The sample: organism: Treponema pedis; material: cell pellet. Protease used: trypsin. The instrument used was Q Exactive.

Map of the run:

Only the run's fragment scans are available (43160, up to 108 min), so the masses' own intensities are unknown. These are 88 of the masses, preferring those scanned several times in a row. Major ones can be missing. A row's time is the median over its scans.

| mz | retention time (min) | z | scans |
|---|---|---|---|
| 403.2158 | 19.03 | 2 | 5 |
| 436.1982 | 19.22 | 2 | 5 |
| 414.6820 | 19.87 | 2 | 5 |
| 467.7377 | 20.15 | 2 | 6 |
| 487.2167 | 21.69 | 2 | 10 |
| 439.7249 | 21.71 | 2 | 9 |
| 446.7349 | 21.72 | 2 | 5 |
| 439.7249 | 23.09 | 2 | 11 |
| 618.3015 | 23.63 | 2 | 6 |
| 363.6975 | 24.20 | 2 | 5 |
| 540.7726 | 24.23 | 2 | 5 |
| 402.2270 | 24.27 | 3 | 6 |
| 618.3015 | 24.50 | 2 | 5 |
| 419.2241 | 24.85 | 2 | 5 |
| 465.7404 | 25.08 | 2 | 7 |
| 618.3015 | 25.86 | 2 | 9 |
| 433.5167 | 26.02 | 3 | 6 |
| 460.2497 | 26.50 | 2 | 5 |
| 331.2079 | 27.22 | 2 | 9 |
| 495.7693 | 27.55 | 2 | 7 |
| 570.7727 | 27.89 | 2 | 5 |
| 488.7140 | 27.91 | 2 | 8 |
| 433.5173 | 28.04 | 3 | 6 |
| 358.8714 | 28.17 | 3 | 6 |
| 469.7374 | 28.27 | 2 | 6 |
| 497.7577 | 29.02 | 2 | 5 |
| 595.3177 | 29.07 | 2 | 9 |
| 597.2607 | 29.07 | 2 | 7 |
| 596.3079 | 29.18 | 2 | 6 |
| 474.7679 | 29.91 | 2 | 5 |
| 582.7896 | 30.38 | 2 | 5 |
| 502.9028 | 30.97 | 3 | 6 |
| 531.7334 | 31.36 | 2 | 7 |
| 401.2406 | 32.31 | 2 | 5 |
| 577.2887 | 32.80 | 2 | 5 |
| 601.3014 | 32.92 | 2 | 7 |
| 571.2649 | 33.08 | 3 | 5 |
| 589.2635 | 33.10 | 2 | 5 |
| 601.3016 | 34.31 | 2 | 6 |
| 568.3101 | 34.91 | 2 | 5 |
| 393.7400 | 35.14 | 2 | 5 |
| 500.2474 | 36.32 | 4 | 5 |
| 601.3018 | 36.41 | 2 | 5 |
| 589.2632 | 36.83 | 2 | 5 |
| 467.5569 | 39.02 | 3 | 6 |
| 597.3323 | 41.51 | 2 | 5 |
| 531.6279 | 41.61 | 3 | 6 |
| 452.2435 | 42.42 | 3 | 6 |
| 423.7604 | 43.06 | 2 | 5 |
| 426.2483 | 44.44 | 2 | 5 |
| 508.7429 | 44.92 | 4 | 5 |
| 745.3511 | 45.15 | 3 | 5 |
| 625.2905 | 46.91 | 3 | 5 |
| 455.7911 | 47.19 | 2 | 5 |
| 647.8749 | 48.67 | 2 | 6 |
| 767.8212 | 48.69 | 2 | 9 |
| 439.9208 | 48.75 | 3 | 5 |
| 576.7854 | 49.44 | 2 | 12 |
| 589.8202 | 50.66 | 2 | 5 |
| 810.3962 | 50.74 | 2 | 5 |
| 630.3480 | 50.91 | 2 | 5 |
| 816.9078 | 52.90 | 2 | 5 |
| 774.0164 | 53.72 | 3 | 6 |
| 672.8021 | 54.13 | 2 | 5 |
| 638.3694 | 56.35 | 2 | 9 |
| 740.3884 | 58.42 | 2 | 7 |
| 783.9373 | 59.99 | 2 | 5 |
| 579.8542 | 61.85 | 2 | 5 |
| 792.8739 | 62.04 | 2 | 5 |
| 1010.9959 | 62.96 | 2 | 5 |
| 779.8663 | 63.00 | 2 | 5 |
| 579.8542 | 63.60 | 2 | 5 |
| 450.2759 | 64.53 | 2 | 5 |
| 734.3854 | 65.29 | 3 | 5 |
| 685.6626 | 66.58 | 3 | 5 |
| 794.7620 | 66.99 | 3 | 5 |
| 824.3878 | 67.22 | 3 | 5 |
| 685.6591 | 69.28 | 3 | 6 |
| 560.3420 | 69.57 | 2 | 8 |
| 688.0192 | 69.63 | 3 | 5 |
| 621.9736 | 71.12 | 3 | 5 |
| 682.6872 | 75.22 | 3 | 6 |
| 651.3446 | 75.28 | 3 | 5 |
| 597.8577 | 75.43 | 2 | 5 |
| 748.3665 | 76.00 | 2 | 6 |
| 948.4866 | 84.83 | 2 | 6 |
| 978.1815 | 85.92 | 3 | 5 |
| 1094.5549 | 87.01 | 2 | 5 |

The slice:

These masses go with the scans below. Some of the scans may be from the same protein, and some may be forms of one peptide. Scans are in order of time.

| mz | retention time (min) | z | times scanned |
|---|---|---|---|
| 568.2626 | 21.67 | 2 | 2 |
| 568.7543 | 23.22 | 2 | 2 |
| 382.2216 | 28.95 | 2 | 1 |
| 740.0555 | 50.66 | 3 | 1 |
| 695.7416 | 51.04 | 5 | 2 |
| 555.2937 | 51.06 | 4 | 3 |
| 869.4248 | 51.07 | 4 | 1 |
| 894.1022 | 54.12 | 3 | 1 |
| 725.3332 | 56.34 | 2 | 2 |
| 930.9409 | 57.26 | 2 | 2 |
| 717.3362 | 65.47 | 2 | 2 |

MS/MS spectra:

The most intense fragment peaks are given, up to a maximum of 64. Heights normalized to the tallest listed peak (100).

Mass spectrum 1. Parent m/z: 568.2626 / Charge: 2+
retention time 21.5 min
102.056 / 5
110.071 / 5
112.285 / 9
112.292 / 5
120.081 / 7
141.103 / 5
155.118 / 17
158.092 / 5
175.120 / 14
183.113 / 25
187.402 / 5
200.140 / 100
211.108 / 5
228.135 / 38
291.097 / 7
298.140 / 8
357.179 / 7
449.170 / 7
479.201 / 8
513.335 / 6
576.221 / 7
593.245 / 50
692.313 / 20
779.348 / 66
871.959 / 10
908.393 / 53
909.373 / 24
First choice: NLESVNGSC[+57.0215]R
Conf.: 99%
Marked peaks: a2 = 200.14, y7 = 779.35, y8 = 908.39, y5 = 593.25, b2 = 228.14, y6 = 692.31, y1 = 175.12, y4 = 479.20, y5-NH3 = 576.22, b3 = 357.18, b2-NH3 = 211.11, E immonium = 102.06, y1-NH3 = 158.09

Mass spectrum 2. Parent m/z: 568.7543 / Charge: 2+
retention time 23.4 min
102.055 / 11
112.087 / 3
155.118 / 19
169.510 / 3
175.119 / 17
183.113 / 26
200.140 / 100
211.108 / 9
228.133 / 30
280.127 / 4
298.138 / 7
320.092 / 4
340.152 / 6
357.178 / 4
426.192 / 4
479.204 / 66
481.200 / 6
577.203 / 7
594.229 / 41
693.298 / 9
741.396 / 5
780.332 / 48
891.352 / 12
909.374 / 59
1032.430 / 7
Relative to scan 1, this peptide measures about 0.98 Da heavier. Shared peaks include that scan's b2, b3, y1 and y4. Moved by the same mass: scan 1's y5 to 594.23, y6 to 693.30, y7 to 780.33, y8 to 909.37.
First choice: NLESVN[+0.9840]GSC[+57.0215]R
Conf.: 99%
Marked peaks: a2 = 200.14, y4 = 479.20, y8 = 909.37, y7 = 780.33, y5 = 594.23, b2 = 228.13, y1 = 175.12, E immonium = 102.06, y6 = 693.30, b2-NH3 = 211.11, y5-NH3 = 577.20, b3-NH3 = 340.15, b3 = 357.18, R-NH3 immonium = 112.09

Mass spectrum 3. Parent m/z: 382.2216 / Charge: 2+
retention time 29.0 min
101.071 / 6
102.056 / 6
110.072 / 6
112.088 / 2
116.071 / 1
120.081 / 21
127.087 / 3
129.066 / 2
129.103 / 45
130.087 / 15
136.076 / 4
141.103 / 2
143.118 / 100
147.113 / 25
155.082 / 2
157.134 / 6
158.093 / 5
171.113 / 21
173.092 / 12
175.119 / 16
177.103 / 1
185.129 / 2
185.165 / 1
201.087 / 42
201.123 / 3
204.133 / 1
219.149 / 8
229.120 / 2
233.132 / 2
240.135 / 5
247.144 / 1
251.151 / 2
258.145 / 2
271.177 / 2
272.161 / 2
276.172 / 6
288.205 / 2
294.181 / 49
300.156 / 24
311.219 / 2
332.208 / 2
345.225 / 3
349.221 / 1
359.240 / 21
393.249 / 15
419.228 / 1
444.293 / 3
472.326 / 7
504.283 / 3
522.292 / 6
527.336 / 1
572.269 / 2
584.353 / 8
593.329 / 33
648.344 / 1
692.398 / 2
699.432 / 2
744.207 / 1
First choice: AVAEVFK
Conf.: 99%
Marked peaks: a2 = 143.12, y2 = 294.18, y1-H2O = 129.10, int(AE) = 201.09, y5 = 593.33, y1 = 147.11, int(VAE) = 300.16, F immonium = 120.08, b2 = 171.11, y3 = 393.25, y1-NH3 = 130.09, int(AE-CO) = 173.09, int(VF-CO) = 219.15, y4 = 522.29, E immonium = 102.06, y2-H2O = 276.17, int(EV-CO) = 201.12, y4-H2O = 504.28, y6 = 692.40, int(EV) = 229.12, int(VF) = 247.14

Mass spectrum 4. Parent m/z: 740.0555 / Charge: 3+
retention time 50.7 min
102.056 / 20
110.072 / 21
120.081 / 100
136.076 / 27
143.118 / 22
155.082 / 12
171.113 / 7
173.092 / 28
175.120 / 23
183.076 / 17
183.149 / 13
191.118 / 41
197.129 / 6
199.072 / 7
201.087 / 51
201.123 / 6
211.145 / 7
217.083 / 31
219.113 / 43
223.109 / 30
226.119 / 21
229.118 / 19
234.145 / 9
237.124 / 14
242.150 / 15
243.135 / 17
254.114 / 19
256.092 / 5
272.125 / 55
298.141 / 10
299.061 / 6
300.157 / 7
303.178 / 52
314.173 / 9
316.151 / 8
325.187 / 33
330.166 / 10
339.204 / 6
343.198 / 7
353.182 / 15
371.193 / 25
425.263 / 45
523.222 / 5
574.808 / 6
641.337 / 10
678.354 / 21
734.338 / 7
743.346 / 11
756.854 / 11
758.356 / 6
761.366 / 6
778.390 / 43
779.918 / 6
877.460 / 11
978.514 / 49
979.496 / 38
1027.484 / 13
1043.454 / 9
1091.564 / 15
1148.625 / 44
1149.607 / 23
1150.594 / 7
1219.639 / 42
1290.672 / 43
First choice: EAAVVSELEAAGITVHTDHIR
Conf.: 99%
Marked peaks: b3 = 272.13, b2 = 201.09, y8 = 978.51, y3 = 425.26, y10 = 1148.63, y12 = 1290.67, y6 = 778.39, y11 = 1219.64, int(SE) = 217.08, a2 = 173.09, b4 = 371.19, y1 = 175.12, int(AV-CO) = 143.12, H immonium = 110.07, a1 = 102.06, b3-H2O = 254.11, b2-H2O = 183.08, int(EL) = 243.14, b4-H2O = 353.18, int(AAV) = 242.15, y7 = 877.46, y5 = 641.34, int(VSE-H2O) = 298.14, int(SEL) = 330.17, int(LEA) = 314.17, int(VSE) = 316.15, int(AV) = 171.11, a4 = 343.20, int(SE-H2O) = 199.07, int(TV) = 201.12, y10^2+ = 574.81, y6-NH3 = 761.37

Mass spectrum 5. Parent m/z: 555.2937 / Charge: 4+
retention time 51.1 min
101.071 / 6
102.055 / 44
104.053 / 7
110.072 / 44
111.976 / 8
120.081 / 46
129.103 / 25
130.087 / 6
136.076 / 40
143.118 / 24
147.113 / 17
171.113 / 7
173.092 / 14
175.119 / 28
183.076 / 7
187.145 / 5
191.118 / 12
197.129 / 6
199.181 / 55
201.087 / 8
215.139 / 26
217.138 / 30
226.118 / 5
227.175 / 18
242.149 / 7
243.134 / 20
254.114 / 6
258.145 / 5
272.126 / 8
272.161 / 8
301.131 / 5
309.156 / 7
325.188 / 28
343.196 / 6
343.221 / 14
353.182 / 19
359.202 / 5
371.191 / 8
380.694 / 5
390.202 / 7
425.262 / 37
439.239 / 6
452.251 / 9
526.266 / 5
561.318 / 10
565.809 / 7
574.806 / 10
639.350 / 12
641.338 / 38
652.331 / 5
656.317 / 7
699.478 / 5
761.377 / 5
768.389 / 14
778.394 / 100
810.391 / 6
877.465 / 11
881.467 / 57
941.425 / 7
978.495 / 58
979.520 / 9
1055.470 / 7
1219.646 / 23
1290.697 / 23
Same neutral mass as scan 4, in a different charge state and at about the same time. Shared peaks include that scan's y3, y5, y6, y7, y8, y10^2+, y11 and y12.
First choice: EAAVVSELEAAGITVHTDHIR
Conf.: 99%
Marked peaks: y6 = 778.39, y8 = 978.50, H immonium = 110.07, a1 = 102.06, y5 = 641.34, y3 = 425.26, y1 = 175.12, int(IT) = 215.14, int(AV-CO) = 143.12, y12 = 1290.70, y11 = 1219.65, int(EL) = 243.13, b4-H2O = 353.18, a2 = 173.09, y7 = 877.47, y10^2+ = 574.81, b5-H2O = 452.25, int(GIT) = 272.16, b2 = 201.09, b4 = 371.19, b3 = 272.13, b2-H2O = 183.08, int(AV) = 171.11, y10-H2O^2+ = 565.81, int(AAV) = 242.15, a4 = 343.20, int(IT-H2O) = 197.13, y7^2+ = 439.24, b3-H2O = 254.11, int(IT-CO) = 187.15, y6-H2O^2+ = 380.69, y6-NH3 = 761.38

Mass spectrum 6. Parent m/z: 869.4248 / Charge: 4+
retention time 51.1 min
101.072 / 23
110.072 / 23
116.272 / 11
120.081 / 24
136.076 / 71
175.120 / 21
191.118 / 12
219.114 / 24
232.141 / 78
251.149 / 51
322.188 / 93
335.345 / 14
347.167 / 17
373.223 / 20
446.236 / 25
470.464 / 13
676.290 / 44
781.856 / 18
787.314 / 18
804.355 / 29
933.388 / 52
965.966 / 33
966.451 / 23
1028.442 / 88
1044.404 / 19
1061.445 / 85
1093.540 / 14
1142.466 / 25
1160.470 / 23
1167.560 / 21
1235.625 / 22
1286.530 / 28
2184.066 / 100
First choice: LHAETDKGGVSEAQHGIAELGTIVQEQDDVDGR
Conf.: 90%
Marked peaks: b22-H2O = 2184.07, b3 = 322.19, y9 = 1061.45, y2 = 232.14, y8 = 933.39, b2 = 251.15, y6 = 676.29, b19^2+ = 965.97, y7 = 804.36, y4 = 446.24, H immonium = 110.07, Q immonium = 101.07, y1 = 175.12, y7-NH3 = 787.31, y3 = 347.17

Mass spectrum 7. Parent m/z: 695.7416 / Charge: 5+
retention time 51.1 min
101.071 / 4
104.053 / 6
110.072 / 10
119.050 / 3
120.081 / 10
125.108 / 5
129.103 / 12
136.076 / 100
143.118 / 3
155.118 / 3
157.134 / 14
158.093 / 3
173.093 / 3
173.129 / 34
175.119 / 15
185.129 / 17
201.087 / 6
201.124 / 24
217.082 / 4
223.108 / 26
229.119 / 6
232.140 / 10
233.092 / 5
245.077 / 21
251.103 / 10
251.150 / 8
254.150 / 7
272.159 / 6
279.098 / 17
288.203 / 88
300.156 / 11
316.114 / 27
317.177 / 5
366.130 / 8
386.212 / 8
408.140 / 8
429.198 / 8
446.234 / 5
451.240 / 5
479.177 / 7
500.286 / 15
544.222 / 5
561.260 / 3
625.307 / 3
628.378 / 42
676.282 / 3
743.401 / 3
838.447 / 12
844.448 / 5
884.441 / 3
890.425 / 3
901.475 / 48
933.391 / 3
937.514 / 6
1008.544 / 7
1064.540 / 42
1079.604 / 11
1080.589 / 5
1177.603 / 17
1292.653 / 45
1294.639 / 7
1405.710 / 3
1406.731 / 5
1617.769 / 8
The same neutral mass as scan 6, at another charge and at about the same time. Recurring here: scan 6's b2, y1, y2, y4, y6 and y8.
First choice: LHAETDKGGVSEAQHGIAELGTIVQEQDDVDGR
Conf.: 90%
Marked peaks: y1 = 175.12, y2 = 232.14, H immonium = 110.07, b2 = 251.15, b16 = 1617.77, y4 = 446.23, Q immonium = 101.07, y6 = 676.28, y5 = 561.26, y8 = 933.39, y1-NH3 = 158.09
Probably co-isolated: LSYDEAIDLYGTDKPDLR, 3+, precursor 695.35. Ions: b2 = 201.12, y2 = 288.20, y5 = 628.38, y6 = 743.40, y7 = 844.45, y8 = 901.48, y9 = 1064.54, y11 = 1292.65

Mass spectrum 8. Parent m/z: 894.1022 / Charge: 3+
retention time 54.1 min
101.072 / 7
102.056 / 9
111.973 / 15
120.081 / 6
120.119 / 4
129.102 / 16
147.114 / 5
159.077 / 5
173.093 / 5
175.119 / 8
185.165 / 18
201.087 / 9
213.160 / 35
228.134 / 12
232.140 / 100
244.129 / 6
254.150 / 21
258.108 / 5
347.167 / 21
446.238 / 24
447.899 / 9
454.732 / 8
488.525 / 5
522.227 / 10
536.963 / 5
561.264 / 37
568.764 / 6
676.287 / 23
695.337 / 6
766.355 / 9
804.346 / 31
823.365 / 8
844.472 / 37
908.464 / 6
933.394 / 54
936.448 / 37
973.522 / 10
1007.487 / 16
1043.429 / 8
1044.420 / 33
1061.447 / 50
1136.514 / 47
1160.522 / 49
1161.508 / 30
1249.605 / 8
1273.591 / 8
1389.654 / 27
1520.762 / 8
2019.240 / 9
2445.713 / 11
Against scan 6, this peptide measures about 794.39 Da lighter. Shared peaks include scan 6's y1, y2, y3, y4, y6, y7, y8 and y9. Shifted by that mass, divided by the ion's charge: scan 6's b19^2+ to 568.76 (b12^2+ here).
First choice: GGVSEAQHGIAELGTIVQEQDDVDGR
Conf.: 99%
Marked peaks: y2 = 232.14, y8 = 933.39, y9 = 1061.45, y10 = 1160.52, b12 = 1136.51, y5 = 561.26, b10 = 936.45, int(IV) = 213.16, y9-NH3 = 1044.42, y7 = 804.35, b15-H2O = 1389.65, y4 = 446.24, y6 = 676.29, y3 = 347.17, int(IV-CO) = 185.17, b11 = 1007.49, int(VQ) = 228.13, y9-H2O^2+ = 522.23, b8 = 766.36, E immonium = 102.06, int(EA) = 201.09, b13 = 1249.61, y11 = 1273.59, y1 = 175.12, b16 = 1520.76, y9-H2O = 1043.43, b9 = 823.37, Q immonium = 101.07, b15-H2O^2+ = 695.34, int(GVS) = 244.13, b12^2+ = 568.76, int(GT) = 159.08, int(QE) = 258.11, int(EA-CO) = 173.09

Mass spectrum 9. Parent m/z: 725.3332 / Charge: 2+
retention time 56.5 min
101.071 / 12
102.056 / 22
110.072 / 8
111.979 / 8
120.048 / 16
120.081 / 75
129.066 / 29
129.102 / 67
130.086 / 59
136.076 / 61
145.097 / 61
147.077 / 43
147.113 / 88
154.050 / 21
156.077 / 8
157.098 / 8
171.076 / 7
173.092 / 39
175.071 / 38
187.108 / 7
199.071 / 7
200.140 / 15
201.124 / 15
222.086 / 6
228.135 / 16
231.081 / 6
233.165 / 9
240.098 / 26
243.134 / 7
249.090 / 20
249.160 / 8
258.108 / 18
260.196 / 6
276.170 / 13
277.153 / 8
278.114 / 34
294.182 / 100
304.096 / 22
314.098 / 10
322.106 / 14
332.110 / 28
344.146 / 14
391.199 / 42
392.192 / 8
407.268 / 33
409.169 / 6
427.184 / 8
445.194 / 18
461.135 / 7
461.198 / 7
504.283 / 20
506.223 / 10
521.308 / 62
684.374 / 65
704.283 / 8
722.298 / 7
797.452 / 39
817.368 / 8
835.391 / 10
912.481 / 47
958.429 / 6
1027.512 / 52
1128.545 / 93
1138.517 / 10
First choice: SSM[+15.9949]TDDLYNLFK
Conf.: 99%
Marked peaks: y2 = 294.18, y9 = 1128.55, y1 = 147.11, F immonium = 120.08, y1-H2O = 129.10, y5 = 684.37, y4 = 521.31, Y immonium = 136.08, y1-NH3 = 130.09, y8 = 1027.51, y7 = 912.48, a2 = 147.08, int(LYN) = 391.20, y6 = 797.45, b2 = 175.07, int(YN) = 278.11, y3 = 407.27, int(TDD) = 332.11, b3-H2O = 304.10, y4-NH3 = 504.28, int(M[+15.9949]T) = 249.09, int(TDDL) = 445.19, b3-CH4SO = 258.11, int(NL) = 228.14, int(NL-CO) = 200.14, b3 = 322.11, int(DDL) = 344.15, y2-H2O = 276.17, int(DLYN) = 506.22, int(TDD-H2O) = 314.10, y2-NH3 = 277.15, int(M[+15.9949]T-H2O) = 231.08

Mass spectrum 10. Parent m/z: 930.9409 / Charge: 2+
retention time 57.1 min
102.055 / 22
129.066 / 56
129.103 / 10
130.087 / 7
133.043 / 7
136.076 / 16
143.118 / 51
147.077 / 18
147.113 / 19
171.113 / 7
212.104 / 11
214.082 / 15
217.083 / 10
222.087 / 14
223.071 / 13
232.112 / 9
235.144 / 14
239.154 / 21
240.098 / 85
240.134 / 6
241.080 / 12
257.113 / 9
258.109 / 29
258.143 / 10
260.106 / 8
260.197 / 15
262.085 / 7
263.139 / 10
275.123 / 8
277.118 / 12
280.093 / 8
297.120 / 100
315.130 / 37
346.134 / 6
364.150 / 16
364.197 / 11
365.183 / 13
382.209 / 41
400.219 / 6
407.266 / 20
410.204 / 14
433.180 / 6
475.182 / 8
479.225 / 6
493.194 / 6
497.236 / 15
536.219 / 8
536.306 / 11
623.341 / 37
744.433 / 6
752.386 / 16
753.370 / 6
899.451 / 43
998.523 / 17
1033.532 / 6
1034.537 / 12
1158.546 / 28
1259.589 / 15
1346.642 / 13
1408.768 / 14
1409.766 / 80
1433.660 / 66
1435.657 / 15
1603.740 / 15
First choice: EQGISSTC[+57.0215]VFESEFLK
Conf.: 99%
Marked peaks: b3-H2O = 297.12, b2-H2O = 240.10, y12 = 1433.66, int(GI-CO) = 143.12, y7 = 899.45, b3 = 315.13, y5 = 623.34, b2 = 258.11, y9 = 1158.55, a1 = 102.06, y3 = 407.27, y1 = 147.11, y8 = 998.52, int(FES) = 364.15, y6 = 752.39, b5-H2O = 497.24, y2 = 260.20, y10 = 1259.59, b4-H2O = 410.20, y11 = 1346.64, int(FE) = 277.12, b2-NH3 = 241.08, y4 = 536.31, y1-H2O = 129.10, int(ES) = 217.08, int(GIS) = 258.14, int(C[+57.0215]V-CO) = 232.11, int(C[+57.0215]V) = 260.11, int(C[+57.0215]VFE) = 536.22, y1-NH3 = 130.09, int(GI) = 171.11, C(cam) immonium = 133.04, int(TC[+57.0215]) = 262.09, int(FESE) = 493.19, int(GIS-H2O) = 240.13

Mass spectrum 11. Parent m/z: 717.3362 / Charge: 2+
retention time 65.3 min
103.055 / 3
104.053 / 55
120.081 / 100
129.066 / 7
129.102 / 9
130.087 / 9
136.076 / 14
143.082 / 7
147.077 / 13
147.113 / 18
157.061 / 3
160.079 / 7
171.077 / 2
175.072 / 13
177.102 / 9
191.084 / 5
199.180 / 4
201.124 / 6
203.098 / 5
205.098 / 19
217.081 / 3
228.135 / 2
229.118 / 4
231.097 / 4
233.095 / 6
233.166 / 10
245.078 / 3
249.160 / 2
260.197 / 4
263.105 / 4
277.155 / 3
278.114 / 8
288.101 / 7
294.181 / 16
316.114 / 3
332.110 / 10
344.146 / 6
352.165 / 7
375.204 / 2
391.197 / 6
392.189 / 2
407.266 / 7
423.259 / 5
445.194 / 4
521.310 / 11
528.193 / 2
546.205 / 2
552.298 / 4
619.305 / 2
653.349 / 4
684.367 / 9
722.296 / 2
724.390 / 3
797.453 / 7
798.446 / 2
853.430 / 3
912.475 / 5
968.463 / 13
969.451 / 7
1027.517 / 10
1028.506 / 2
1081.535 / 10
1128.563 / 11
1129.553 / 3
Compared with scan 9, the neutral mass is about 15.99 Da lighter. The peaks in common include that scan's y2, y3, y4, y5, y6, y7, y8 and y9.
First choice: SSMTDDLYNLFK
Conf.: 99%
Marked peaks: F immonium = 120.08, M immonium = 104.05, y1 = 147.11, y2 = 294.18, Y immonium = 136.08, a2 = 147.08, b2 = 175.07, y9 = 1128.56, y4 = 521.31, y8 = 1027.52, int(TDD) = 332.11, y1-NH3 = 130.09, y1-H2O = 129.10, y5 = 684.37, a3 = 278.11, b3-H2O = 288.10, y6 = 797.45, y3 = 407.27, int(DDL) = 344.15, int(MT) = 233.10, int(DL-CO) = 201.12, int(LYN) = 391.20, y7 = 912.48, int(DL) = 229.12, int(TDDL) = 445.19, b2-H2O = 157.06, y2-NH3 = 277.16, int(TD) = 217.08, int(NL) = 228.14, int(NLF) = 375.20

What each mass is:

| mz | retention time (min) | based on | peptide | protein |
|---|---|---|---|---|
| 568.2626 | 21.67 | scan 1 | NLESVNGSC[+57.0215]R | (Fe-S)-binding protein (S6A3P0) |
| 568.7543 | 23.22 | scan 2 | NLESVN[+0.9840]GSC[+57.0215]R | (Fe-S)-binding protein (S6A3P0) |
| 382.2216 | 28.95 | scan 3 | AVAEVFK | (Fe-S)-binding protein (S6A3P0) |
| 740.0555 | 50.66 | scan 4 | EAAVVSELEAAGITVHTDHIR | (Fe-S)-binding protein (S6A3P0) |
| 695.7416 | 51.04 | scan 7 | LHAETDKGGVSEAQHGIAELGTIVQEQDDVDGR | (Fe-S)-binding protein (S6A3P0) |
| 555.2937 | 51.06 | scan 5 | EAAVVSELEAAGITVHTDHIR | (Fe-S)-binding protein (S6A3P0) |
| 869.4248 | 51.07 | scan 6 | LHAETDKGGVSEAQHGIAELGTIVQEQDDVDGR | (Fe-S)-binding protein (S6A3P0) |
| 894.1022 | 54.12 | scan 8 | GGVSEAQHGIAELGTIVQEQDDVDGR | (Fe-S)-binding protein (S6A3P0) |
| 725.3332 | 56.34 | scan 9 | SSM[+15.9949]TDDLYNLFK | (Fe-S)-binding protein (S6A3P0) |
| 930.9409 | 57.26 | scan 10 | EQGISSTC[+57.0215]VFESEFLK | (Fe-S)-binding protein (S6A3P0) |
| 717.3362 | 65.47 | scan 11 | SSMTDDLYNLFK | (Fe-S)-binding protein (S6A3P0) |

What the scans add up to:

- Scans 1, 2, 3, 4, 5, 6, 7, 8, 9, 10 and 11: 7 peptides of (Fe-S)-binding protein (TPE_1246, S6A3P0, Treponema pedis). These scans cover residues 19-30, 32-41 and 51-127 of its 200 residues.